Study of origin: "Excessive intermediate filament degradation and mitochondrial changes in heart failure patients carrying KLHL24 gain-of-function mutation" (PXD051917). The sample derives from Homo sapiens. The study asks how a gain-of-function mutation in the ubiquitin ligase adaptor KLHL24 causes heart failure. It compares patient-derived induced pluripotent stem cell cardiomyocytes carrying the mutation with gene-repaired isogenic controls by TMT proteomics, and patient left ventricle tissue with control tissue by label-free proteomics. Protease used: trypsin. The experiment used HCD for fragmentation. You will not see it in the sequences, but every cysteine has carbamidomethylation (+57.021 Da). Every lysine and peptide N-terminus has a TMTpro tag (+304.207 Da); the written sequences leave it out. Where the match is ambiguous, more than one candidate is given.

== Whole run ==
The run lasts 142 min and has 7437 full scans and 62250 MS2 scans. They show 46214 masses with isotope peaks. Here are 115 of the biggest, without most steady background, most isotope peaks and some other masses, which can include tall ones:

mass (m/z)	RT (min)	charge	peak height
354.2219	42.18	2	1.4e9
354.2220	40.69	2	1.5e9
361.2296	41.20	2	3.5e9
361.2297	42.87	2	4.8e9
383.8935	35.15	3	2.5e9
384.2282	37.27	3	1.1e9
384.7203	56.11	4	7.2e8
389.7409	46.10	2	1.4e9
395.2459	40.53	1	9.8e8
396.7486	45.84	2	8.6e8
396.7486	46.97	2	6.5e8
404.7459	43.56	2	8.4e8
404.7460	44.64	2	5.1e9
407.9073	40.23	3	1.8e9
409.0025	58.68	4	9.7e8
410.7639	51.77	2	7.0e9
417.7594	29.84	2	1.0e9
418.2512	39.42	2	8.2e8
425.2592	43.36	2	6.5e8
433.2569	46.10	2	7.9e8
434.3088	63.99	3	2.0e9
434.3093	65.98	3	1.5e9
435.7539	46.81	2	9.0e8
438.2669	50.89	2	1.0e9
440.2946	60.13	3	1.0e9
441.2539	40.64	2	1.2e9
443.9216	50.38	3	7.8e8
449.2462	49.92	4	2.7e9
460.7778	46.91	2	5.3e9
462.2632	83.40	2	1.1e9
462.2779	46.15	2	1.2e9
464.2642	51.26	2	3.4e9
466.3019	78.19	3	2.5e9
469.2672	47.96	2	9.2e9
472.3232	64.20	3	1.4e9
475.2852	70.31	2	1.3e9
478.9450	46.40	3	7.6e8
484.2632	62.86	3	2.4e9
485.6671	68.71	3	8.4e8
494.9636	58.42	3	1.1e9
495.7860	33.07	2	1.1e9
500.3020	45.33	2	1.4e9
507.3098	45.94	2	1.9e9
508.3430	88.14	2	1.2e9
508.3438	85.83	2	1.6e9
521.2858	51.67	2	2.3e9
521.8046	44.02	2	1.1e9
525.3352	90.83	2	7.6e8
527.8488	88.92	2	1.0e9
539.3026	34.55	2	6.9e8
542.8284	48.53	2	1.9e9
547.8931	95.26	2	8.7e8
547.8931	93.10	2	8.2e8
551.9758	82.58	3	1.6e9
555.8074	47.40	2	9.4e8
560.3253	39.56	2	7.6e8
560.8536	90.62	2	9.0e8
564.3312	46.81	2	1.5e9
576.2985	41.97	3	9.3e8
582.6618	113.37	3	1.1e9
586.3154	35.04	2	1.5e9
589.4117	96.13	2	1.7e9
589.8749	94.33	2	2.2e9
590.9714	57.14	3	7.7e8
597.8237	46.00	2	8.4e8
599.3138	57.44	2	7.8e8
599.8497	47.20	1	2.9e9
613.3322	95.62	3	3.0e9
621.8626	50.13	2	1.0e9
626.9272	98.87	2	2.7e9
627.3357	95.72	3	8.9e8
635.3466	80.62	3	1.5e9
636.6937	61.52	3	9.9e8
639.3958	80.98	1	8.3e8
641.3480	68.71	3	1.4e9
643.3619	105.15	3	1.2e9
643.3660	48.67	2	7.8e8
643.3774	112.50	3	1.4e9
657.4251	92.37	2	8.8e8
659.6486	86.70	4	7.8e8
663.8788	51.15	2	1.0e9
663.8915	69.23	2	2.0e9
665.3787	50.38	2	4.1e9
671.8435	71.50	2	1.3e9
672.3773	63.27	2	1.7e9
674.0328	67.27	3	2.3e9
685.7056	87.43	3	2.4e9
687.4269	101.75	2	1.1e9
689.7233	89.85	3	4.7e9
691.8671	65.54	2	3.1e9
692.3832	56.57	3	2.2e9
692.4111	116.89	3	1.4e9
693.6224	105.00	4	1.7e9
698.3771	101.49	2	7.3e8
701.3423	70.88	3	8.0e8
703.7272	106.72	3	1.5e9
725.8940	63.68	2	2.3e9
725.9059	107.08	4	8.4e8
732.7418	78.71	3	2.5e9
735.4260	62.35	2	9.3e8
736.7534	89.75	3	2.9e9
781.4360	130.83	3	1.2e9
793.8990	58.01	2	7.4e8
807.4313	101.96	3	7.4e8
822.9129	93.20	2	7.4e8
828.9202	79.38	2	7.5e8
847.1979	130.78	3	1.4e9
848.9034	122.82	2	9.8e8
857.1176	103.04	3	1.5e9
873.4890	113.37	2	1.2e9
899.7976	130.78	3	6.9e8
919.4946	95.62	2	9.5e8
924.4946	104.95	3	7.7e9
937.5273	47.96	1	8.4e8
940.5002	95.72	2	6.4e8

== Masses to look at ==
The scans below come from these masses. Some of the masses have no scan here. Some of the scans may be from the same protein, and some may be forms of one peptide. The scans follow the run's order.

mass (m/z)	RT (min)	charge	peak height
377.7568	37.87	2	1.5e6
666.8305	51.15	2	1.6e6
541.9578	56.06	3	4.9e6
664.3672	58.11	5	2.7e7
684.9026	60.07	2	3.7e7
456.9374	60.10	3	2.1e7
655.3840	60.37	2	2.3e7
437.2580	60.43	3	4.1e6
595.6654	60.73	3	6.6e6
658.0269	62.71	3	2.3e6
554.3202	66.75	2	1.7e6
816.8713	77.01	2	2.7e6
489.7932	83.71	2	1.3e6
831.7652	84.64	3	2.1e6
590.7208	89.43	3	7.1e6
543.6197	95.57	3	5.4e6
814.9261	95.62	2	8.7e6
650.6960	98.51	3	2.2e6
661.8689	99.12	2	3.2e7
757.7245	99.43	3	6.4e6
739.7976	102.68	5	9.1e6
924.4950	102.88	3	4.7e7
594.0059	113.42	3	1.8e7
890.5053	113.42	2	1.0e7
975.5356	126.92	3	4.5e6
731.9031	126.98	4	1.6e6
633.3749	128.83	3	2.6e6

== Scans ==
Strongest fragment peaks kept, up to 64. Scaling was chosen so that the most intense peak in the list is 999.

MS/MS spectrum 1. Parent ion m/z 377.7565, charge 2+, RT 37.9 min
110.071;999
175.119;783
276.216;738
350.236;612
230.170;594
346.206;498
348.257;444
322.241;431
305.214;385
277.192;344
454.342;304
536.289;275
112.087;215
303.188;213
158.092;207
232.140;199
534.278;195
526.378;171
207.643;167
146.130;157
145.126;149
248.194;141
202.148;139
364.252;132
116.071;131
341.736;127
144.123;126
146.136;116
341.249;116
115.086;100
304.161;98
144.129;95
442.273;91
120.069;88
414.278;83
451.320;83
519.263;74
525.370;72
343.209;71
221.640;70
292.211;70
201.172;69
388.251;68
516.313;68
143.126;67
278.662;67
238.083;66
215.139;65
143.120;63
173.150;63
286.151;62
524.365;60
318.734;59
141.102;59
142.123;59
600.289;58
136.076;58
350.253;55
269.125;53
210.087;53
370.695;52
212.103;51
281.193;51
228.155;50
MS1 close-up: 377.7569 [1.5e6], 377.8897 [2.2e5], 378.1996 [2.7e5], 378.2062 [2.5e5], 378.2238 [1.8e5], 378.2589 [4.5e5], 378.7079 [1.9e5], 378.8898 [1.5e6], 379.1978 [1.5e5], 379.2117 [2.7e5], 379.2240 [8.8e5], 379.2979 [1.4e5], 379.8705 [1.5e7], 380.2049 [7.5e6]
Assigned peaks: -
Matches: no reliable match

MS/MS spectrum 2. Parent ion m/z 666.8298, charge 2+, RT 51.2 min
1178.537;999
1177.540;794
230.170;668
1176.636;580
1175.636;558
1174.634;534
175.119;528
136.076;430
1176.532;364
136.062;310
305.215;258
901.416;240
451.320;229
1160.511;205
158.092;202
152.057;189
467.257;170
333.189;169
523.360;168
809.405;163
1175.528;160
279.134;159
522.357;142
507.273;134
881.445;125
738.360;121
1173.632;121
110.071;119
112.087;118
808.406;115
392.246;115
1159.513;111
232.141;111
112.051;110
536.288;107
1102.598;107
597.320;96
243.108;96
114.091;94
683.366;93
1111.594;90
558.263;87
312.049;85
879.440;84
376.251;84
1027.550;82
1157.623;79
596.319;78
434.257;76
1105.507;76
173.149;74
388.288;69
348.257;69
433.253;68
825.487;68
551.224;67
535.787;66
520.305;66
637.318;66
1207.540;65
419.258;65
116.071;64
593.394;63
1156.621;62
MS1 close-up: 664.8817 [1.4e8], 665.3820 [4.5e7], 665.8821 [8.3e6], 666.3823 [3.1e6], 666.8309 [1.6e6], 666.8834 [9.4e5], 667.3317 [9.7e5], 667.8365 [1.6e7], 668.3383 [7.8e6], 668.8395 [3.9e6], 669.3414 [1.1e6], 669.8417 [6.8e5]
Assigned peaks: 175.12 -> y(1) | 551.22 -> y(4) | 419.26 -> b(1) | 520.31 -> b(2) | 683.37 -> b(3) | 158.09 -> y(1)-NH3 | 112.09 -> Imm-R-NH3 | 136.08 -> Imm-Y | 305.22 -> tag ion
Matches: {"NTYVCSER": 0.90}
From: MAP/microtubule affinity-regulating kinase 3 (MARK3, P27448)

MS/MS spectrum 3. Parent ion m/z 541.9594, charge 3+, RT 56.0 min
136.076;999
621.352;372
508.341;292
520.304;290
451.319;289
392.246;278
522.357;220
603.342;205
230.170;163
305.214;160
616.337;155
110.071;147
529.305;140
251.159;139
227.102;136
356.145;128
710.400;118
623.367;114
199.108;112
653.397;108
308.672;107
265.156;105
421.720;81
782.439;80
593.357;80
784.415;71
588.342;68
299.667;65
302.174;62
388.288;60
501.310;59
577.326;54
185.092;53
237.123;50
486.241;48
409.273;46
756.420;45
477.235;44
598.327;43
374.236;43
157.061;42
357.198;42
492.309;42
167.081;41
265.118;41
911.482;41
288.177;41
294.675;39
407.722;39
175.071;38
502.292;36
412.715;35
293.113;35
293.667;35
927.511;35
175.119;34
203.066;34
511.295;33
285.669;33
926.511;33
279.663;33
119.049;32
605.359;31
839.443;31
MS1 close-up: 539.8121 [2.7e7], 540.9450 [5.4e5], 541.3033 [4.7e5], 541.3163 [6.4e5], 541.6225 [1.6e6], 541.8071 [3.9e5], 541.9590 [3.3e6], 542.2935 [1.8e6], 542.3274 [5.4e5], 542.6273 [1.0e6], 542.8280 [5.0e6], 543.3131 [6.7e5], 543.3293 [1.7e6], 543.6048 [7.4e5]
Assigned peaks: 451.32 -> y(1) | 522.36 -> y(2) | 653.40 -> y(3) | 782.44 -> y(4) | 911.48 -> y(5) | 392.25 -> b(1) | 529.31 -> b(2) | 265.16 -> b(2)^2 | 616.34 -> b(3) | 308.67 -> b(3)^2 | 357.20 -> b(4)^2 | 421.72 -> b(5)^2 | 486.24 -> b(6)^2 | 511.30 -> b(2)-H2O | 598.33 -> b(3)-H2O | 299.67 -> b(3)-H2O^2 | 412.72 -> b(5)-H2O^2 | 477.24 -> b(6)-H2O^2 | 501.31 -> a(2) | 588.34 -> a(3) | 356.15 -> internal-PEE | 110.07 -> Imm-H | 305.21 -> tag ion
Matches: {"SHSPEEMAK": 0.99}
From: Protein ABHD13 (ABHD13, Q7L211)

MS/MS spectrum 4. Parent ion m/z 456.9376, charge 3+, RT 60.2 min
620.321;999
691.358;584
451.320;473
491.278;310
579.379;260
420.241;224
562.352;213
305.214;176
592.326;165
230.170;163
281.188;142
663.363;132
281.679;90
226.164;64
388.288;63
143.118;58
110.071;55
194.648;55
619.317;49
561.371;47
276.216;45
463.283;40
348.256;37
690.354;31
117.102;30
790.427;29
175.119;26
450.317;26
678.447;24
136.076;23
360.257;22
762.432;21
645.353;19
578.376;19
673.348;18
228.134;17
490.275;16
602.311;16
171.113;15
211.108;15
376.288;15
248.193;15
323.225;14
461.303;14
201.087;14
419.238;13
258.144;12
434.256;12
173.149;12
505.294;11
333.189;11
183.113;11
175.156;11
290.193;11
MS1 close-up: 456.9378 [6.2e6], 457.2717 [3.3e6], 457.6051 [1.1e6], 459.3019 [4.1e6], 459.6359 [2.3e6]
Assigned peaks: 451.32 -> y(1) | 226.16 -> y(1)^2 | 579.38 -> y(2) | 290.19 -> y(2)^2 | 678.45 -> y(3) | 420.24 -> b(1) | 491.28 -> b(2) | 620.32 -> b(3) | 691.36 -> b(4) | 790.43 -> b(5) | 561.37 -> y(2)-H2O | 562.35 -> y(2)-NH3 | 281.68 -> y(2)-NH3^2 | 602.31 -> b(3)-H2O | 673.35 -> b(4)-H2O | 463.28 -> a(2) | 592.33 -> a(3) | 663.36 -> a(4) | 762.43 -> a(5) | 143.12 -> internal-AV-CO | 171.11 -> internal-AV | 201.09 -> internal-AE | 228.13 -> internal-VQ | 305.21 -> tag ion
Matches: {"DAEAVQK": 0.99}
From: Mitochondrial import receptor subunit TOM20 homolog (TOMM20, Q15388)

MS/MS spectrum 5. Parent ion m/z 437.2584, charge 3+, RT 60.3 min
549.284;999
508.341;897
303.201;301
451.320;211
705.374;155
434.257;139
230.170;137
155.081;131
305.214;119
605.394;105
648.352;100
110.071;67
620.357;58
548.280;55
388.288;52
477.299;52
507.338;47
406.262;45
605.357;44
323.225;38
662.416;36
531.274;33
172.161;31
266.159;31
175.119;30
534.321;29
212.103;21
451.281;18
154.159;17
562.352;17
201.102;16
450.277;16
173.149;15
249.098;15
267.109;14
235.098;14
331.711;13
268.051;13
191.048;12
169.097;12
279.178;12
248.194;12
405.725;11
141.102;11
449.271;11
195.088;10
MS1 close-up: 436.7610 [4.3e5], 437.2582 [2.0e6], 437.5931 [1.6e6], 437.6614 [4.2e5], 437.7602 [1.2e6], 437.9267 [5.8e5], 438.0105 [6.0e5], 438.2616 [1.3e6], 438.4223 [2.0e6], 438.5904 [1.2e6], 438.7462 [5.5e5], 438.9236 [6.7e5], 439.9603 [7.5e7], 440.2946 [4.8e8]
Assigned peaks: 451.32 -> y(1) | 508.34 -> y(2) | 605.39 -> y(3) | 303.20 -> y(3)^2 | 662.42 -> y(4) | 331.71 -> y(4)^2 | 434.26 -> b(1) | 549.28 -> b(2) | 648.35 -> b(3) | 705.37 -> b(4) | 531.27 -> b(2)-H2O | 406.26 -> a(1) | 620.36 -> a(3) | 155.08 -> internal-GP | 212.10 -> internal-GPG | 305.21 -> tag ion
Matches: {"EDVGPGK": 0.99}
From: Aldo-keto reductase family 1 member A1 (AKR1A1, P14550)

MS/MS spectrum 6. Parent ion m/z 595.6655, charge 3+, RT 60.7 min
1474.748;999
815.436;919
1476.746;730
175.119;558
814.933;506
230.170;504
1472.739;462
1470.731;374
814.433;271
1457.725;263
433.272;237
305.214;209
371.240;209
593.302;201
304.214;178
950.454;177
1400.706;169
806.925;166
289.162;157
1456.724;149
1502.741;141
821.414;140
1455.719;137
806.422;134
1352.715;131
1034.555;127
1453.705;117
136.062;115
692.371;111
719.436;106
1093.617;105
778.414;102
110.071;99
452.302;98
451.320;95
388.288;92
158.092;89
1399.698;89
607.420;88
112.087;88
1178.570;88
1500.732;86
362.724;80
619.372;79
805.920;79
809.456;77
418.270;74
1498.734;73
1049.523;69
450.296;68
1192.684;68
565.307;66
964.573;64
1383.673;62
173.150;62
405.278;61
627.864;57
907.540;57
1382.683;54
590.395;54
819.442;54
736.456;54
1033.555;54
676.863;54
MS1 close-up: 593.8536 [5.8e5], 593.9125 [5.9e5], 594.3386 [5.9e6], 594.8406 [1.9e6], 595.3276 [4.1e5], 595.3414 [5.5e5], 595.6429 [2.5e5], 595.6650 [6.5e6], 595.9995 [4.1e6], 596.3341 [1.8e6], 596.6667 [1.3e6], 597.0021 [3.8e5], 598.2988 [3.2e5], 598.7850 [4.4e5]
Assigned peaks: 175.12 -> y(1) | 607.42 -> y(2) | 304.21 -> y(2)^2 | 736.46 -> y(3) | 418.27 -> y(4)^2 | 964.57 -> y(5) | 1093.62 -> y(6) | 1192.68 -> y(7) | 1352.72 -> y(8) | 676.86 -> y(8)^2 | 433.27 -> b(1) | 593.30 -> b(2) | 692.37 -> b(3) | 821.41 -> b(4) | 950.45 -> b(5) | 1049.52 -> b(6) | 1178.57 -> b(7) | 158.09 -> y(1)-NH3 | 590.40 -> y(2)-NH3 | 719.44 -> y(3)-NH3 | 405.28 -> a(1) | 565.31 -> a(2) | 112.09 -> Imm-R-NH3 | 305.21 -> tag ion
Matches: {"QCVEEVEKR": 0.99}
From: Active breakpoint cluster region-related protein (ABR, Q12979)

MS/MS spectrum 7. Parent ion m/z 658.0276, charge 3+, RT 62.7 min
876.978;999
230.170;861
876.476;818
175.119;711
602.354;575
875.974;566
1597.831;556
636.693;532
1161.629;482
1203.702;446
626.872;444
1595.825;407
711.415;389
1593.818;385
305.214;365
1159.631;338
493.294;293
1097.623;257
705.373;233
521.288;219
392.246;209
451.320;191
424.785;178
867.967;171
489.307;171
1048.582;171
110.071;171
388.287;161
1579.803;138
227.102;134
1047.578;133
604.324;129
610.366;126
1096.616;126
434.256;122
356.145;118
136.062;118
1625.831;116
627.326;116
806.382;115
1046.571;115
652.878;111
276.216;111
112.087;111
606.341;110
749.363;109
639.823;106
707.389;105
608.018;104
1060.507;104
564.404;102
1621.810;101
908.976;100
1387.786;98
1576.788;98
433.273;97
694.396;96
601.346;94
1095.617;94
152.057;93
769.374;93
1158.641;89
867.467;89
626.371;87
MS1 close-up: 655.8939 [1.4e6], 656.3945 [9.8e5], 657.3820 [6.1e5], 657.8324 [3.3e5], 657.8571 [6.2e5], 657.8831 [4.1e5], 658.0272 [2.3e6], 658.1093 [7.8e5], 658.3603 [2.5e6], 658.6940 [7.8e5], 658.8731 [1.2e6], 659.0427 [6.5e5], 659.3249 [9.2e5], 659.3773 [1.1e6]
Assigned peaks: 175.12 -> y(1) | 424.79 -> y(4)^2 | 489.31 -> y(5)^2 | 1203.70 -> y(7) | 602.35 -> y(7)^2 | 652.88 -> y(8)^2 | 392.25 -> b(1) | 521.29 -> b(2) | 769.37 -> b(4) | 1387.79 -> y(9)-CH4SO | 604.32 -> b(3)-CH4SO | 705.37 -> b(4)-CH4SO | 1060.51 -> b(7)-CH4SO | 493.29 -> a(2) | 636.69 -> prec-CH4SO^3 | 112.09 -> Imm-R-NH3 | 305.21 -> tag ion
Matches: {"SEM(ox)TPEELQKR": 0.99}
From: Small nuclear ribonucleoprotein Sm D2 (SNRPD2, P62316)

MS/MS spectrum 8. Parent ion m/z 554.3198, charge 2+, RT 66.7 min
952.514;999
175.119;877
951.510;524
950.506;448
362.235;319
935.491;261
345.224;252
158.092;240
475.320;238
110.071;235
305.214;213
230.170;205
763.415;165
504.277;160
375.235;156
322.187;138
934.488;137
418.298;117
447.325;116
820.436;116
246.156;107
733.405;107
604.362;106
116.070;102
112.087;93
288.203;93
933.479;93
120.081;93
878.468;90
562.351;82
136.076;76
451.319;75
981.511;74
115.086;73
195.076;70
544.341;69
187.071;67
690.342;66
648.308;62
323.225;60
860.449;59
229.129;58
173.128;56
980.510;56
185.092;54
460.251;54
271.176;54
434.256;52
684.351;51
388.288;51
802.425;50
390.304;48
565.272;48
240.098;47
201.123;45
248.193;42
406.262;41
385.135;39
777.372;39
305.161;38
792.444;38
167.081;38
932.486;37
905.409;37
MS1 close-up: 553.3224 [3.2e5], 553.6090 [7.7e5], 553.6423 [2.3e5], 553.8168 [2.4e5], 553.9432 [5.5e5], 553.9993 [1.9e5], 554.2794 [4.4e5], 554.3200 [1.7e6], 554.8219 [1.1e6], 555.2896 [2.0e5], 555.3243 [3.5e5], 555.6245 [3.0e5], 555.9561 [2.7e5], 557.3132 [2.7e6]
Assigned peaks: 175.12 -> y(1) | 288.20 -> y(2) | 375.24 -> y(3) | 504.28 -> y(4) | 362.24 -> b(1) | 475.32 -> b(2) | 604.36 -> b(3) | 733.41 -> b(4) | 820.44 -> b(5) | 158.09 -> y(1)-NH3 | 271.18 -> y(2)-NH3 | 802.43 -> b(5)-H2O | 447.33 -> a(2) | 792.44 -> a(5) | 112.09 -> Imm-R-NH3 | 305.21 -> tag ion
Matches: {"GIEESLR": 0.55, "LGEESIR": 0.30, "other": 0.15}
The evidence is split between these peptides.

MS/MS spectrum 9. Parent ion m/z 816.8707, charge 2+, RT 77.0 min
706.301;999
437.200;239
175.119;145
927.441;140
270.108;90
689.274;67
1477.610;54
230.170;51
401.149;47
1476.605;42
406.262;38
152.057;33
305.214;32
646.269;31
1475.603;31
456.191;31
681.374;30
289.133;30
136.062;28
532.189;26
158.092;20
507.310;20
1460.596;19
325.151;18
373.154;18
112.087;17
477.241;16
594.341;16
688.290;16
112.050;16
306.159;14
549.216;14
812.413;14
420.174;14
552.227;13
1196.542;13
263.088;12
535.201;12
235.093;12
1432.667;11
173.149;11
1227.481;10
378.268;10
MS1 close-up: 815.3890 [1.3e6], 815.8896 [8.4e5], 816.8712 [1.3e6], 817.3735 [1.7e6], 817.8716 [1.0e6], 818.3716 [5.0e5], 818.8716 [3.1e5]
Assigned peaks: 175.12 -> y(1) | 306.16 -> y(2) | 437.20 -> y(3) | 552.23 -> y(4) | 706.30 -> y(6) | 1227.48 -> y(11) | 406.26 -> b(1) | 507.31 -> b(2) | 594.34 -> b(3) | 681.37 -> b(4) | 812.41 -> b(5) | 927.44 -> b(6) | 1196.54 -> b(9) | 158.09 -> y(1)-NH3 | 289.13 -> y(2)-NH3 | 420.17 -> y(3)-NH3 | 535.20 -> y(4)-NH3 | 688.29 -> y(6)-H2O | 689.27 -> y(6)-NH3 | 378.27 -> a(1) | 235.09 -> internal-MM-CO | 263.09 -> internal-MM | 270.11 -> internal-DPG | 401.15 -> internal-MDPG | 532.19 -> internal-PGDMM | 112.09 -> Imm-R-NH3 | 305.21 -> tag ion
Matches: {"TTSSMDPGDMMR": 0.99}
From: MAP/microtubule affinity-regulating kinase 3 (MARK3, P27448)

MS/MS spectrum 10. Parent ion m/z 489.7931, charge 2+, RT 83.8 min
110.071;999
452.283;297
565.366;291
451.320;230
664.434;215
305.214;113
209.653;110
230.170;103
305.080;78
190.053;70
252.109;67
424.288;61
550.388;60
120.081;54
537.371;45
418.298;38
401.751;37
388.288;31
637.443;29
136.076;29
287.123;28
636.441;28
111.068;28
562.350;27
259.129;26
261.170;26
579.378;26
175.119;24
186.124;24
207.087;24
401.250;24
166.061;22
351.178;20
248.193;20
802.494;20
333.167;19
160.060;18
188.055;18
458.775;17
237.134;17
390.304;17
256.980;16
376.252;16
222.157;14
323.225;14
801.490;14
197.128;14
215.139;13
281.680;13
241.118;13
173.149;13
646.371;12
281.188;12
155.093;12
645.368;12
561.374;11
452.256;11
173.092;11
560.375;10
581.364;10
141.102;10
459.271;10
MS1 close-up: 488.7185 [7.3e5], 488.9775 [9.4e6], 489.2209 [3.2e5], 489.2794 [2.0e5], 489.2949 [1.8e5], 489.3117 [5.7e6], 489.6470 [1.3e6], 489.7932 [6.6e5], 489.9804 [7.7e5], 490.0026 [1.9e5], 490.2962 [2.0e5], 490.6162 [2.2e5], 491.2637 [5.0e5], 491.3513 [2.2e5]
Assigned peaks: -
Matches: not identified

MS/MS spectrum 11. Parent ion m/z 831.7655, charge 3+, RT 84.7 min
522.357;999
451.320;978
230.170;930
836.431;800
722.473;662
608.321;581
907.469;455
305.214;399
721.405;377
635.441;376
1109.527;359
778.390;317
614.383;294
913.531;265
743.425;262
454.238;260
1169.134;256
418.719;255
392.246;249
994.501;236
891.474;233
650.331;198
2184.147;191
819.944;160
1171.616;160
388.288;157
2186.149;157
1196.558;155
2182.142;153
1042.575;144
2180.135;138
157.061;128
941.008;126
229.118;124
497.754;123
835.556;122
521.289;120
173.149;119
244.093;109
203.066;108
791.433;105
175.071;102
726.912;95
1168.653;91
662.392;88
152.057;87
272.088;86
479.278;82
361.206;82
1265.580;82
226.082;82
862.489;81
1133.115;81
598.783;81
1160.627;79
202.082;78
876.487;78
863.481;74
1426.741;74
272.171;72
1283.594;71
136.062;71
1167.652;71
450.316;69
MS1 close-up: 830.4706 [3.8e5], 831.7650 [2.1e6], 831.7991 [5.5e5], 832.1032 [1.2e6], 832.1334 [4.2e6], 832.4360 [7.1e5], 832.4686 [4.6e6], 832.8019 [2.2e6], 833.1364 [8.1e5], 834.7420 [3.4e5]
Assigned peaks: 451.32 -> y(1) | 522.36 -> y(2) | 635.44 -> y(3) | 722.47 -> y(4) | 835.56 -> y(5) | 392.25 -> b(1) | 479.28 -> b(2) | 608.32 -> b(3) | 721.41 -> b(4) | 836.43 -> b(5) | 907.47 -> b(6) | 994.50 -> b(7) | 1109.53 -> b(8) | 1196.56 -> b(9) | 1283.59 -> b(10) | 1265.58 -> b(10)-H2O | 157.06 -> internal-SS-H2O | 175.07 -> internal-SS | 202.08 -> internal-SN | 203.07 -> internal-SD | 229.12 -> internal-LD | 305.21 -> tag ion
Matches: {"SSELDASDSSSSSNLSLAK": 0.99}
From: MAP/microtubule affinity-regulating kinase 3 (MARK3, P27448)
Likely co-fragmented peptide: SEEQLKEEGIEYK/3 at m/z 832.13, with 521.29 -> b(2) | 614.38 -> y(2) | 650.33 -> b(3) | 743.43 -> y(3) | 778.39 -> b(4) | 891.47 -> b(5) | 913.53 -> y(5) | 1042.58 -> y(6) | 1171.62 -> y(7)

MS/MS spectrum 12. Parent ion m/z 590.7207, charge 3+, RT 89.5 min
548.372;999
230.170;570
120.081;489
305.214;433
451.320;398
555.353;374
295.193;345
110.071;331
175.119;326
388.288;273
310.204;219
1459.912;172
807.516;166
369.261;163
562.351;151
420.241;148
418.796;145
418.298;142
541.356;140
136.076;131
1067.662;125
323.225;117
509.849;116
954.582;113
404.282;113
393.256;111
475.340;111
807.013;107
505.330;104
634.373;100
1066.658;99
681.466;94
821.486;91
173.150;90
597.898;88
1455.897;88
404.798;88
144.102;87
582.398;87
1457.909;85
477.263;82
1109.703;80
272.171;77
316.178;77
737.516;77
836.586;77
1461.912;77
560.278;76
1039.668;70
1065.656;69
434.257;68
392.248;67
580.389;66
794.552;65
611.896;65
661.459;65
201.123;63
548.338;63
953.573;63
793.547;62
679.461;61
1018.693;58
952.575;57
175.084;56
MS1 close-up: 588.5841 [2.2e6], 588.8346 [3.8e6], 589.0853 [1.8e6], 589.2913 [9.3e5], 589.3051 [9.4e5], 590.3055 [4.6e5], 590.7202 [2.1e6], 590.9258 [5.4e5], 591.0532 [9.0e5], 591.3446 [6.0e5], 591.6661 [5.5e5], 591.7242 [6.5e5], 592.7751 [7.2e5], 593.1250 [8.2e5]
Assigned peaks: 451.32 -> y(1) | 548.37 -> y(2) | 661.46 -> y(3) | 821.49 -> y(4) | 737.52 -> b(1) | 369.26 -> b(1)^2 | 836.59 -> b(2) | 418.80 -> b(2)^2 | 475.34 -> b(3)^2 | 1109.70 -> b(4) | 555.35 -> b(4)^2 | 611.90 -> b(5)^2 | 305.21 -> tag ion
Matches: {"KVICIPK": 0.99}
From: Aldo-keto reductase family 1 member A1 (AKR1A1, P14550)

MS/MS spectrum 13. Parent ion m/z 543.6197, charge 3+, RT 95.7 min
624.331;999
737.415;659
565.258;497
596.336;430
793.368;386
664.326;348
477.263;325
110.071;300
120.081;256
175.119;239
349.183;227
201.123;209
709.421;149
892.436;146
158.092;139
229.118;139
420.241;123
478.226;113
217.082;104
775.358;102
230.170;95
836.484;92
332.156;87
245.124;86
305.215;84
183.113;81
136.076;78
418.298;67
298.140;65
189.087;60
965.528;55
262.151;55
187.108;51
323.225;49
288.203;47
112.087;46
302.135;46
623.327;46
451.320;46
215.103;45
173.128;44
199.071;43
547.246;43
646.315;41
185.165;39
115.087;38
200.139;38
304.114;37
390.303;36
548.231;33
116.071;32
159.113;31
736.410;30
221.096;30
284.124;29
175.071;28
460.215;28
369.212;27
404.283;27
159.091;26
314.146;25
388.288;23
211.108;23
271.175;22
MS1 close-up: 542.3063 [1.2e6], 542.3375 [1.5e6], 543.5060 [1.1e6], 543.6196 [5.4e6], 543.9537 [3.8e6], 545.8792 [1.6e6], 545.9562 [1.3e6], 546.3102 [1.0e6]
Assigned peaks: 175.12 -> y(1) | 262.15 -> y(2) | 349.18 -> y(3) | 478.23 -> y(4) | 565.26 -> y(5) | 664.33 -> y(6) | 793.37 -> y(7) | 892.44 -> y(8) | 420.24 -> b(1) | 477.26 -> b(2) | 624.33 -> b(3) | 737.42 -> b(4) | 836.48 -> b(5) | 965.53 -> b(6) | 158.09 -> y(1)-NH3 | 245.12 -> y(2)-NH3 | 332.16 -> y(3)-NH3 | 460.22 -> y(4)-H2O | 547.25 -> y(5)-H2O | 548.23 -> y(5)-NH3 | 646.32 -> y(6)-H2O | 775.36 -> y(7)-H2O | 596.34 -> a(3) | 709.42 -> a(4) | 159.11 -> internal-VS-CO | 175.07 -> internal-SS | 187.11 -> internal-VS | 189.09 -> internal-SE-CO | 199.07 -> internal-SE-H2O | 201.12 -> internal-VE-CO | 211.11 -> internal-VE-H2O | 217.08 -> internal-SE | 229.12 -> internal-VE | 304.11 -> internal-SES | 112.09 -> Imm-R-NH3 | 120.08 -> Imm-F | 305.22 -> tag ion
Matches: {"DGFLVEVSESSR": 0.99}
From: Active breakpoint cluster region-related protein (ABR, Q12979)

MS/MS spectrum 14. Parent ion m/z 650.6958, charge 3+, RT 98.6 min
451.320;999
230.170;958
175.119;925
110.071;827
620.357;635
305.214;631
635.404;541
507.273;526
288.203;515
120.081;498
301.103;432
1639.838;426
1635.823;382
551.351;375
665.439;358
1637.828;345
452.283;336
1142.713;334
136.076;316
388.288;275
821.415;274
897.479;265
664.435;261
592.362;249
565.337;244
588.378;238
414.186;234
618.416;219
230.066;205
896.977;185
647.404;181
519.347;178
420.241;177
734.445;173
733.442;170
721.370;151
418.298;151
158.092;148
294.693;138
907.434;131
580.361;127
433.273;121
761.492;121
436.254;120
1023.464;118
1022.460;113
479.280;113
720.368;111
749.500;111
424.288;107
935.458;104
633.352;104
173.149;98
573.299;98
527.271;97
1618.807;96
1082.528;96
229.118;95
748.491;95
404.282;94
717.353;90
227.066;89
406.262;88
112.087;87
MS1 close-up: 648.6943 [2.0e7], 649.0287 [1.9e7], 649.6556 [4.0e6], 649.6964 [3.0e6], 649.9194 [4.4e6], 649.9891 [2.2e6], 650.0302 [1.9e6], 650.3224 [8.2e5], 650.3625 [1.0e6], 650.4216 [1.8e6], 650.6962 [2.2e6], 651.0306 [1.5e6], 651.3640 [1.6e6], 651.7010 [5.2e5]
Assigned peaks: 175.12 -> y(1) | 821.42 -> y(7) | 935.46 -> y(8) | 1082.53 -> y(9) | 436.25 -> b(1) | 565.34 -> b(4)^2 | 158.09 -> y(1)-NH3 | 112.09 -> Imm-R-NH3 | 120.08 -> Imm-F | 305.21 -> tag ion
Matches: {"MKFNPFVTSDR": 0.90}
From: Ribosomal protein uL24-like (RPL26L1, Q9UNX3) (or a close relative)

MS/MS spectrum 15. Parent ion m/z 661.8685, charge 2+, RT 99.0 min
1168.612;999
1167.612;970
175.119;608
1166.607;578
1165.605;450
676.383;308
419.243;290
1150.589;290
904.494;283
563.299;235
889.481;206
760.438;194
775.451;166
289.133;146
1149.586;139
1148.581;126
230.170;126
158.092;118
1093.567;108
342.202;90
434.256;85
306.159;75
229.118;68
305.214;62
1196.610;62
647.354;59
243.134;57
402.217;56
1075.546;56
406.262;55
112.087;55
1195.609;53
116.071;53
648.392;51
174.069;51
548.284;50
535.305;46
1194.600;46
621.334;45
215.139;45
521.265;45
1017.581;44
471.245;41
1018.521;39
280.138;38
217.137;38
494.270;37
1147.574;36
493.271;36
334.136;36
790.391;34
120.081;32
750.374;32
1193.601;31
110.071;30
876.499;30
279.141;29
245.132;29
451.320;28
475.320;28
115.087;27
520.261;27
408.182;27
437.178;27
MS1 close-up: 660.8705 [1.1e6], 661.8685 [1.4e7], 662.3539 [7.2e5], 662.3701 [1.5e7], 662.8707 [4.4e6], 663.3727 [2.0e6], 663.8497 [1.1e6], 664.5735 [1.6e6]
Assigned peaks: 175.12 -> y(1) | 306.16 -> y(2) | 419.24 -> y(3) | 548.28 -> y(4) | 647.35 -> y(5) | 760.44 -> y(6) | 889.48 -> y(7) | 434.26 -> b(1) | 563.30 -> b(2) | 676.38 -> b(3) | 775.45 -> b(4) | 904.49 -> b(5) | 1017.58 -> b(6) | 158.09 -> y(1)-NH3 | 289.13 -> y(2)-NH3 | 402.22 -> y(3)-NH3 | 406.26 -> a(1) | 535.31 -> a(2) | 648.39 -> a(3) | 876.50 -> a(5) | 342.20 -> internal-EIV | 471.25 -> internal-EIVE | 112.09 -> Imm-R-NH3 | 305.21 -> tag ion
Matches: {"EEIVELMR": 0.99}
From: Caspase-3 (CASP3, P42574)

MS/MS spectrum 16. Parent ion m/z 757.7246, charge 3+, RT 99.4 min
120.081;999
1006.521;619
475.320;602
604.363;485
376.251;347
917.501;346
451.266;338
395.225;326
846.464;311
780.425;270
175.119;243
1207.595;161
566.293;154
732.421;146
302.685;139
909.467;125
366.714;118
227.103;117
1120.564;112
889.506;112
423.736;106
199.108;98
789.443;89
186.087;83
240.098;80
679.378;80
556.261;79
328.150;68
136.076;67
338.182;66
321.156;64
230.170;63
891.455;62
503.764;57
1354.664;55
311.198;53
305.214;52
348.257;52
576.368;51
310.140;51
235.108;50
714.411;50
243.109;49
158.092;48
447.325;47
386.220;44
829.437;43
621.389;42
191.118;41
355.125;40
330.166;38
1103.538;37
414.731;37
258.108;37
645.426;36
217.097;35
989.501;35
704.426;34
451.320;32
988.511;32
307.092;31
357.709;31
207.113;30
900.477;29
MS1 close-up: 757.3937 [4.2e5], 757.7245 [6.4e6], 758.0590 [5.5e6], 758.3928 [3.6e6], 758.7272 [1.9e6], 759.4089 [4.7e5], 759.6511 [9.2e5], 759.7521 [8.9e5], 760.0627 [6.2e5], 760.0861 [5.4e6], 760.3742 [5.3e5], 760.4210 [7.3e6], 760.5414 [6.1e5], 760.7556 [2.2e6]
Assigned peaks: 175.12 -> y(1) | 338.18 -> y(2) | 451.27 -> y(3) | 566.29 -> y(4) | 679.38 -> y(5) | 780.43 -> y(6) | 909.47 -> y(7) | 1006.52 -> y(8) | 503.76 -> y(8)^2 | 1120.56 -> y(9) | 1207.60 -> y(10) | 1354.66 -> y(11) | 376.25 -> b(1) | 475.32 -> b(2) | 604.36 -> b(3) | 732.42 -> b(4) | 789.44 -> b(5) | 846.46 -> b(6) | 917.50 -> b(7) | 158.09 -> y(1)-NH3 | 321.16 -> y(2)-NH3 | 891.46 -> y(7)-H2O | 988.51 -> y(8)-H2O | 989.50 -> y(8)-NH3 | 1103.54 -> y(9)-NH3 | 714.41 -> b(4)-H2O | 829.44 -> b(6)-NH3 | 900.48 -> b(7)-NH3 | 348.26 -> a(1) | 447.33 -> a(2) | 576.37 -> a(3) | 704.43 -> a(4) | 889.51 -> a(7) | 186.09 -> internal-QG | 199.11 -> internal-PE-CO | 207.11 -> internal-FS-CO | 217.10 -> internal-FS-H2O | 227.10 -> internal-PE | 235.11 -> internal-FS | 240.10 -> internal-EQ-H2O | 243.11 -> internal-QGG | 258.11 -> internal-EQ | 310.14 -> internal-PET-H2O | 328.15 -> internal-PET | 330.17 -> internal-TLD | 556.26 -> internal-PETLD | 120.08 -> Imm-F | 136.08 -> Imm-Y | 305.21 -> tag ion
Matches: {"AVEQGGAFSNPETLDLYR": 0.99}
From: Acetoacetyl-CoA synthetase (AACS, Q86V21)

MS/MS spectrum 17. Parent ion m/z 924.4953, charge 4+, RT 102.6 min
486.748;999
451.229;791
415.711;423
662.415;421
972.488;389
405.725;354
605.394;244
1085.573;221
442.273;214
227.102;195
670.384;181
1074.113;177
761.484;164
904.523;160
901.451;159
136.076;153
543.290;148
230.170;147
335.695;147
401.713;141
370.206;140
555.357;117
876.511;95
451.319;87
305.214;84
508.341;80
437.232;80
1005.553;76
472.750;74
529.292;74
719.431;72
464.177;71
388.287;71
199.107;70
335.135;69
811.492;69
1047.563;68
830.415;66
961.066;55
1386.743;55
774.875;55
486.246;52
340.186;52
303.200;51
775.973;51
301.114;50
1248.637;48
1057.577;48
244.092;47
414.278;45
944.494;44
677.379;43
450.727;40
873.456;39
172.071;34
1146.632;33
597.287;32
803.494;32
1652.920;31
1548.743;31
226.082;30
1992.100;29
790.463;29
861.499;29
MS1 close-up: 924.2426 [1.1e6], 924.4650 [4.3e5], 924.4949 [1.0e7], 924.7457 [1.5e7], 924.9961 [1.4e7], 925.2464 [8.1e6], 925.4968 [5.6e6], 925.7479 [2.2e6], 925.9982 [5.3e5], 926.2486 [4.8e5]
Relative to scan 5, this peptide measures about 2385.20 Da heavier. The peaks in common include that scan's y(1), y(2), y(3), y(3)^2 and y(4).
Assigned peaks: 451.32 -> y(1) | 508.34 -> y(2) | 605.39 -> y(3) | 303.20 -> y(3)^2 | 662.42 -> y(4) | 761.48 -> y(5) | 876.51 -> y(6) | 1005.55 -> y(7) | 719.43 -> y(8)^2 | 775.97 -> y(9)^2 | 811.49 -> y(10)^2 | 904.52 -> y(12)^2 | 961.07 -> y(13)^2 | 1074.11 -> y(15)^2 | 442.27 -> b(1) | 555.36 -> b(2) | 670.38 -> b(3) | 335.70 -> b(3)^2 | 830.42 -> b(4) | 415.71 -> b(4)^2 | 901.45 -> b(5) | 451.23 -> b(5)^2 | 972.49 -> b(6) | 486.75 -> b(6)^2 | 1085.57 -> b(7) | 543.29 -> b(7)^2 | 1248.64 -> b(8) | 1548.74 -> b(11) | 774.88 -> b(11)^2 | 414.28 -> a(1) | 873.46 -> a(5) | 944.49 -> a(6) | 1057.58 -> a(7) | 172.07 -> internal-GN | 199.11 -> internal-EP-CO | 226.08 -> internal-NE-H2O | 227.10 -> internal-EP | 244.09 -> internal-NE | 301.11 -> internal-GNE | 335.14 -> internal-YGN | 340.19 -> internal-PEI | 464.18 -> internal-YGNE | 597.29 -> internal-PEIGEA | 677.38 -> internal-KED | 790.46 -> internal-LKED | 136.08 -> Imm-Y | 305.21 -> tag ion
Matches: {"HIDCAAIYGNEPEIGEALKEDVGPGK": 0.99}
From: Aldo-keto reductase family 1 member A1 (AKR1A1, P14550)

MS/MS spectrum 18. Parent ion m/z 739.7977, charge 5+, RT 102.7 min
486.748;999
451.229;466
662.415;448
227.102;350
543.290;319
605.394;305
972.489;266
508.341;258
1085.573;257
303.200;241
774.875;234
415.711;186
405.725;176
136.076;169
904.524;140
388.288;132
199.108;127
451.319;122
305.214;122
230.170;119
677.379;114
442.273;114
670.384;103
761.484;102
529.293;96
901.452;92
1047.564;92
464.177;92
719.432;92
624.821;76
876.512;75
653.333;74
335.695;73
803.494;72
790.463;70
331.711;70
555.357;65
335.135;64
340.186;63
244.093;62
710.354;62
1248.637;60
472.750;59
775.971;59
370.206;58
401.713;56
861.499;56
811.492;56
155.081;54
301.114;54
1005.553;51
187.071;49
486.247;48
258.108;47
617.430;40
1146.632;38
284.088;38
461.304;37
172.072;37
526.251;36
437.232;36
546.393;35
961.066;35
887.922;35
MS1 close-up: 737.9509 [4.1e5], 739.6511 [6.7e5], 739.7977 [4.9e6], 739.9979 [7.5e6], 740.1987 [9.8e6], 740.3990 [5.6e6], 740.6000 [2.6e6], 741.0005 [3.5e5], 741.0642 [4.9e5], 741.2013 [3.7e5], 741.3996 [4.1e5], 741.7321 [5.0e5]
The same neutral mass as scan 17, in a different charge state and at about the same time. Recurring here: scan 17's y(5), y(6), y(7), y(8)^2, y(9)^2, y(10)^2, y(12)^2 and y(13)^2.
Assigned peaks: 451.32 -> y(1) | 508.34 -> y(2) | 605.39 -> y(3) | 303.20 -> y(3)^2 | 662.42 -> y(4) | 331.71 -> y(4)^2 | 761.48 -> y(5) | 876.51 -> y(6) | 1005.55 -> y(7) | 719.43 -> y(8)^2 | 775.97 -> y(9)^2 | 811.49 -> y(10)^2 | 904.52 -> y(12)^2 | 961.07 -> y(13)^2 | 442.27 -> b(1) | 555.36 -> b(2) | 670.38 -> b(3) | 335.70 -> b(3)^2 | 415.71 -> b(4)^2 | 901.45 -> b(5) | 451.23 -> b(5)^2 | 972.49 -> b(6) | 486.75 -> b(6)^2 | 1085.57 -> b(7) | 543.29 -> b(7)^2 | 1248.64 -> b(8) | 624.82 -> b(8)^2 | 653.33 -> b(9)^2 | 710.35 -> b(10)^2 | 774.88 -> b(11)^2 | 887.92 -> b(13)^2 | 155.08 -> internal-GP | 172.07 -> internal-GN | 187.07 -> internal-GE | 199.11 -> internal-EP-CO | 227.10 -> internal-EP | 244.09 -> internal-NE | 258.11 -> internal-GEA | 301.11 -> internal-GNE | 335.14 -> internal-YGN | 340.19 -> internal-PEI | 464.18 -> internal-YGNE | 526.25 -> internal-PEIGE | 546.39 -> internal-LK | 617.43 -> internal-ALK | 677.38 -> internal-KED | 790.46 -> internal-LKED | 136.08 -> Imm-Y | 305.21 -> tag ion
Matches: {"HIDCAAIYGNEPEIGEALKEDVGPGK": 0.99}
From: Aldo-keto reductase family 1 member A1 (AKR1A1, P14550)

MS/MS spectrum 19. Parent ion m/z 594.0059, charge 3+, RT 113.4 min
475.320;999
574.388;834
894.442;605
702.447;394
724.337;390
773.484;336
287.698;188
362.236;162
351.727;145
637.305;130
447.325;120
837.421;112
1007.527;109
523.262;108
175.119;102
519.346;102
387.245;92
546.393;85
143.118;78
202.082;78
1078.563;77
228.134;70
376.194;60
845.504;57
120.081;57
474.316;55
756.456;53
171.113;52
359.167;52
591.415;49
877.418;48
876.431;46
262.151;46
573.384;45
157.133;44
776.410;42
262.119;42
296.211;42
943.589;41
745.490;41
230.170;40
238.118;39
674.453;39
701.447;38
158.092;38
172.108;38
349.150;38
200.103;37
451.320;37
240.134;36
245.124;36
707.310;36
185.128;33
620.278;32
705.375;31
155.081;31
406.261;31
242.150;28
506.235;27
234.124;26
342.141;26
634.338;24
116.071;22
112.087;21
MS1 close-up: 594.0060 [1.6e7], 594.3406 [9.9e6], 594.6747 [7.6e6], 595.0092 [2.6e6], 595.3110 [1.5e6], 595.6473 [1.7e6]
Assigned peaks: 175.12 -> y(1) | 262.15 -> y(2) | 376.19 -> y(3) | 523.26 -> y(4) | 637.31 -> y(5) | 724.34 -> y(6) | 837.42 -> y(7) | 894.44 -> y(8) | 1007.53 -> y(9) | 1078.56 -> y(10) | 362.24 -> b(1) | 475.32 -> b(2) | 574.39 -> b(3) | 702.45 -> b(4) | 773.48 -> b(5) | 943.59 -> b(7) | 158.09 -> y(1)-NH3 | 245.12 -> y(2)-NH3 | 359.17 -> y(3)-NH3 | 506.24 -> y(4)-NH3 | 620.28 -> y(5)-NH3 | 707.31 -> y(6)-NH3 | 876.43 -> y(8)-H2O | 877.42 -> y(8)-NH3 | 756.46 -> b(5)-NH3 | 447.33 -> a(2) | 546.39 -> a(3) | 674.45 -> a(4) | 745.49 -> a(5) | 143.12 -> internal-LG-CO | 157.13 -> internal-AL-CO | 171.11 -> internal-LG | 172.11 -> internal-QA-CO | 185.13 -> internal-AL | 200.10 -> internal-QA | 202.08 -> internal-SN | 228.13 -> internal-VQ | 234.12 -> internal-NF-CO | 242.15 -> internal-ALG | 262.12 -> internal-NF | 349.15 -> internal-SNF | 112.09 -> Imm-R-NH3 | 120.08 -> Imm-F
Matches: {"GLVQALGLSNFNSR": 0.99}
From: Aldo-keto reductase family 1 member A1 (AKR1A1, P14550)

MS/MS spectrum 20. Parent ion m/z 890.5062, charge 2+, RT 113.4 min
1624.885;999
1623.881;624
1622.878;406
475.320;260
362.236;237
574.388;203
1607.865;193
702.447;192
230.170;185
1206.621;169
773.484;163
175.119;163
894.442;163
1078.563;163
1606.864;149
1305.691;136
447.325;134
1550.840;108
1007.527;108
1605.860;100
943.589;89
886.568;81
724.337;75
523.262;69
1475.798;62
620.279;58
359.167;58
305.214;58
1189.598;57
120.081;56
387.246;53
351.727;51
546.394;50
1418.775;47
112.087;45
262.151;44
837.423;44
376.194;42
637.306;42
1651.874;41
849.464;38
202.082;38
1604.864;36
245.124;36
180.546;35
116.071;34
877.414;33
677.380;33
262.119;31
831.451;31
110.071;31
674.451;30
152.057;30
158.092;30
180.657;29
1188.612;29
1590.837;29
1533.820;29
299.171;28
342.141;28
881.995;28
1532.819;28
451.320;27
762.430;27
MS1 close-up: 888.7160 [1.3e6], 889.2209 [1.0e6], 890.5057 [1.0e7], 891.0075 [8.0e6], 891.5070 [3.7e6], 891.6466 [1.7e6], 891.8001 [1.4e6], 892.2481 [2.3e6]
Same neutral mass as scan 19, at another charge and at about the same time. The peaks in common include that scan's y(3), y(4), y(5), y(6), y(7), y(8), y(9) and y(10).
Assigned peaks: 175.12 -> y(1) | 262.15 -> y(2) | 376.19 -> y(3) | 523.26 -> y(4) | 637.31 -> y(5) | 724.34 -> y(6) | 837.42 -> y(7) | 894.44 -> y(8) | 1007.53 -> y(9) | 1078.56 -> y(10) | 1206.62 -> y(11) | 1305.69 -> y(12) | 1418.78 -> y(13) | 362.24 -> b(1) | 475.32 -> b(2) | 574.39 -> b(3) | 702.45 -> b(4) | 773.48 -> b(5) | 886.57 -> b(6) | 943.59 -> b(7) | 158.09 -> y(1)-NH3 | 245.12 -> y(2)-NH3 | 359.17 -> y(3)-NH3 | 620.28 -> y(5)-NH3 | 877.41 -> y(8)-NH3 | 1188.61 -> y(11)-H2O | 1189.60 -> y(11)-NH3 | 447.33 -> a(2) | 546.39 -> a(3) | 674.45 -> a(4) | 882.00 -> prec-NH3^2 | 202.08 -> internal-SN | 262.12 -> internal-NF | 299.17 -> internal-VQA | 112.09 -> Imm-R-NH3 | 120.08 -> Imm-F | 305.21 -> tag ion
Matches: {"GLVQALGLSNFNSR": 0.99}
From: Aldo-keto reductase family 1 member A1 (AKR1A1, P14550)

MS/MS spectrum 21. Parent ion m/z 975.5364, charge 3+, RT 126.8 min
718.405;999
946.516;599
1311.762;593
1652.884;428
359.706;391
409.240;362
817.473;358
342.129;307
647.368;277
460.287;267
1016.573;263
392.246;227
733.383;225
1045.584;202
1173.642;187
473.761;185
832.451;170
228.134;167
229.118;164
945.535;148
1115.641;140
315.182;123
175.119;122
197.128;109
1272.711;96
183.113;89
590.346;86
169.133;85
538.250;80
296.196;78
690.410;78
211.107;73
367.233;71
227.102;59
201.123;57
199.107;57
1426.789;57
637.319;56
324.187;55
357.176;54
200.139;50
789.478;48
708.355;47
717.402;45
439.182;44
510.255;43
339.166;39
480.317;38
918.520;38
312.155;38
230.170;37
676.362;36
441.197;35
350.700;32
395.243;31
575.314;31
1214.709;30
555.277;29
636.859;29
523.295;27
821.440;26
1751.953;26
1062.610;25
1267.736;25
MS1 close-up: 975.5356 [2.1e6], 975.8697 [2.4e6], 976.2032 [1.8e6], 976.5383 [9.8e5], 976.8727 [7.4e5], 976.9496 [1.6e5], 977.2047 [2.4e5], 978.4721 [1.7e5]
Assigned peaks: 175.12 -> y(1) | 460.29 -> y(4) | 575.31 -> y(5) | 676.36 -> y(6) | 733.38 -> y(7) | 832.45 -> y(8) | 945.54 -> y(9) | 1016.57 -> y(10) | 1115.64 -> y(11) | 1214.71 -> y(12) | 1311.76 -> y(13) | 1426.79 -> y(14) | 1652.88 -> y(16) | 1751.95 -> y(17) | 392.25 -> b(1) | 590.35 -> b(3) | 647.37 -> b(4) | 718.41 -> b(5) | 817.47 -> b(6) | 946.52 -> b(7) | 1045.58 -> b(8) | 1173.64 -> b(9) | 1272.71 -> b(10) | 690.41 -> a(5) | 789.48 -> a(6) | 918.52 -> a(7) | 169.13 -> internal-VP-CO | 197.13 -> internal-VP | 199.11 -> internal-PT | 200.14 -> internal-VQ-CO | 201.12 -> internal-VE-CO | 211.11 -> internal-VE-H2O | 227.10 -> internal-PE | 228.13 -> internal-VQ | 229.12 -> internal-VE | 296.20 -> internal-PVV | 312.16 -> internal-DPV | 339.17 -> internal-EVQ-H2O | 342.13 -> internal-PED | 357.18 -> internal-EVQ | 367.23 -> internal-PVVA | 439.18 -> internal-PEDP | 441.20 -> internal-VPED | 480.32 -> internal-PVVAL | 538.25 -> internal-PEDPV | 555.28 -> internal-PTGAVE | 637.32 -> internal-PEDPVV
Matches: {"SPTGAVEVQVPEDPVVALVGTDATLR": 0.99}
From: CD276 antigen (CD276, Q5ZPR3)

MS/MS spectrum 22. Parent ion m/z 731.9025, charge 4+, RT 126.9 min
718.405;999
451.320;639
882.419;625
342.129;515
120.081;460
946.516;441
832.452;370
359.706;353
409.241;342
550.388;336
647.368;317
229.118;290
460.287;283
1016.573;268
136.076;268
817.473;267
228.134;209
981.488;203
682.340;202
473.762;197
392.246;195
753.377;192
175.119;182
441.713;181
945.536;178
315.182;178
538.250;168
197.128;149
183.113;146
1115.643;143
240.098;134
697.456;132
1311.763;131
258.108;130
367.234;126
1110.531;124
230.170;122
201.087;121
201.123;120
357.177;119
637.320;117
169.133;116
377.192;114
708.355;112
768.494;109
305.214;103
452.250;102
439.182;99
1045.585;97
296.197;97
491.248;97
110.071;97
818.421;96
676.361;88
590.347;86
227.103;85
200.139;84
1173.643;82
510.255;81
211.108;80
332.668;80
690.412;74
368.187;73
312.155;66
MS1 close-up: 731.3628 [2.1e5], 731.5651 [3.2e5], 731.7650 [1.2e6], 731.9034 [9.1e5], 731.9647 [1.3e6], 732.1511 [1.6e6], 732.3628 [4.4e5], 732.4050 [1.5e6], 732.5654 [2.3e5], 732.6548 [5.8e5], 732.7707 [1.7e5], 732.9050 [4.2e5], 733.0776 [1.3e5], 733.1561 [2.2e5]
Same neutral mass as scan 21, at another charge and at about the same time. Recurring here: scan 21's y(1), y(4), y(6), y(8), y(9), y(10), y(11) and y(13).
Assigned peaks: 175.12 -> y(1) | 460.29 -> y(4) | 676.36 -> y(6) | 832.45 -> y(8) | 945.54 -> y(9) | 1016.57 -> y(10) | 1115.64 -> y(11) | 1311.76 -> y(13) | 392.25 -> b(1) | 590.35 -> b(3) | 647.37 -> b(4) | 718.41 -> b(5) | 817.47 -> b(6) | 946.52 -> b(7) | 1045.59 -> b(8) | 1173.64 -> b(9) | 690.41 -> a(5) | 228.13 -> internal-GAV | 296.20 -> internal-PVV | 312.16 -> internal-DPV | 342.13 -> internal-PED | 357.18 -> internal-EVQ | 367.23 -> internal-PVVA | 439.18 -> internal-PEDP | 538.25 -> internal-PEDPV | 637.32 -> internal-PEDPVV | 305.21 -> tag ion
Matches: {"SPTGAVEVQVPEDPVVALVGTDATLR": 0.99}
From: CD276 antigen (CD276, Q5ZPR3)
Likely co-fragmented peptide: M(ox)TEAEVEQLLAGQEDANGCINYEAFVK/5 at m/z 731.56, with 451.32 -> y(1) | 550.39 -> y(2) | 682.34 -> b(3) | 697.46 -> y(3) | 753.38 -> b(4) | 768.49 -> y(4) | 882.42 -> b(5) | 981.49 -> b(6) | 1110.53 -> b(7)

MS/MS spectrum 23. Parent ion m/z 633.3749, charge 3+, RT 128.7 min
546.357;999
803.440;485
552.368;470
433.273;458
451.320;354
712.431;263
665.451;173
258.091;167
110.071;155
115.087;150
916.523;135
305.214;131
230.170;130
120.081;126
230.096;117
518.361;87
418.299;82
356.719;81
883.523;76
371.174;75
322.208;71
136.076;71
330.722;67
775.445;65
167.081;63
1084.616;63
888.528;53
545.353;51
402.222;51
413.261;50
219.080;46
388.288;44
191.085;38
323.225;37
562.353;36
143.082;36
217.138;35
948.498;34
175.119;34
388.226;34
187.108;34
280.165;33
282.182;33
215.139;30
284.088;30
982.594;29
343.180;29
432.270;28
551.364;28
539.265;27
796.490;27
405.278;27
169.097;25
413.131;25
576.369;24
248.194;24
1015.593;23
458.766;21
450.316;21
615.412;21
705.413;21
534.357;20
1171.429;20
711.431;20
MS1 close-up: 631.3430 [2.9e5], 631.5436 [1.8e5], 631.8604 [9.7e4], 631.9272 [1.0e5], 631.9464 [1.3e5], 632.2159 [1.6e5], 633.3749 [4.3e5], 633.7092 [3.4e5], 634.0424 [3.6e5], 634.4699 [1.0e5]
Assigned peaks: 451.32 -> y(1) | 552.37 -> y(2) | 665.45 -> y(3) | 796.49 -> y(4) | 883.52 -> y(5) | 982.59 -> y(6) | 433.27 -> b(1) | 546.36 -> b(2) | 803.44 -> b(4) | 916.52 -> b(5) | 1015.59 -> b(6) | 534.36 -> y(2)-H2O | 1084.62 -> b(7)-H2O | 405.28 -> a(1) | 518.36 -> a(2) | 615.41 -> a(3) | 775.45 -> a(4) | 888.53 -> a(5) | 169.10 -> internal-VS-H2O | 187.11 -> internal-VS | 191.09 -> internal-SM-CO | 215.14 -> internal-LT | 219.08 -> internal-SM | 230.10 -> internal-PC-CO | 258.09 -> internal-PC | 371.17 -> internal-IPC | 305.21 -> tag ion
Matches: {"QIPCIVSMLTK": 0.99}
From: Caspase-3 (CASP3, P42574)

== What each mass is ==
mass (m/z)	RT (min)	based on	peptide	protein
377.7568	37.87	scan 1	unknown	-
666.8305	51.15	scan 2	NTYVCSER	MARK3
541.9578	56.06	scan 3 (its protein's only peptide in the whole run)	SHSPEEMAK	ABHD13 (rests on one peptide)
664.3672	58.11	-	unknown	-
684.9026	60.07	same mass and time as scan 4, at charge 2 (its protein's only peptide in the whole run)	DAEAVQK	TOMM20 (rests on one peptide)
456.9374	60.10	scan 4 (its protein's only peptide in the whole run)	DAEAVQK	TOMM20 (rests on one peptide)
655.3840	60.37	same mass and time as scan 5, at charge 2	EDVGPGK	AKR1A1
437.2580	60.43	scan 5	EDVGPGK	AKR1A1
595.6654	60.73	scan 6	QCVEEVEKR	ABR
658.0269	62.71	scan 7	SEM(ox)TPEELQKR	SNRPD2
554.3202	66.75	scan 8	GIEESLR (uncertain)	-
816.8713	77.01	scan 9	TTSSMDPGDMMR	MARK3
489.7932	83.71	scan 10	unknown	-
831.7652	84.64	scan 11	SSELDASDSSSSSNLSLAK	MARK3
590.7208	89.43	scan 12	KVICIPK	AKR1A1
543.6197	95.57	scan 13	DGFLVEVSESSR	ABR
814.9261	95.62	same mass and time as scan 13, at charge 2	DGFLVEVSESSR	ABR
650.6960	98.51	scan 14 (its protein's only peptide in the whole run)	MKFNPFVTSDR	RPL26L1 (or a close relative) (rests on one peptide)
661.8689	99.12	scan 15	EEIVELMR	CASP3
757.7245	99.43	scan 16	AVEQGGAFSNPETLDLYR	AACS
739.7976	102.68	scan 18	HIDCAAIYGNEPEIGEALKEDVGPGK	AKR1A1
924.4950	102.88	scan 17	HIDCAAIYGNEPEIGEALKEDVGPGK	AKR1A1
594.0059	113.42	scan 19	GLVQALGLSNFNSR	AKR1A1
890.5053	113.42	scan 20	GLVQALGLSNFNSR	AKR1A1
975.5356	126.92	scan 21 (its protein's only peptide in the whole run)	SPTGAVEVQVPEDPVVALVGTDATLR	CD276 (rests on one peptide)
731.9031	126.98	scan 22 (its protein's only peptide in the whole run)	SPTGAVEVQVPEDPVVALVGTDATLR	CD276 (rests on one peptide)
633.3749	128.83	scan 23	QIPCIVSMLTK	CASP3

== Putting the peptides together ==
- Scans 2, 9 and 11: 3 peptides of MAP/microtubule affinity-regulating kinase 3 (MARK3, P27448). These scans cover residues 368-386, 506-513 and 666-677 of its 753 residues.
- Scans 5, 12, 17, 18, 19 and 20: 4 peptides of Aldo-keto reductase family 1 member A1 (AKR1A1, P14550). These scans cover residues 43-68, 154-167 and 257-263 of its 325 residues.
- Scans 6 and 13: 2 peptides of Active breakpoint cluster region-related protein (ABR, Q12979). These scans cover residues 305-316 and 666-674 of its 859 residues.
- Scans 15 and 23: 2 peptides of Caspase-3 (CASP3, P42574). These scans cover residues 94-101 and 261-271 of its 277 residues.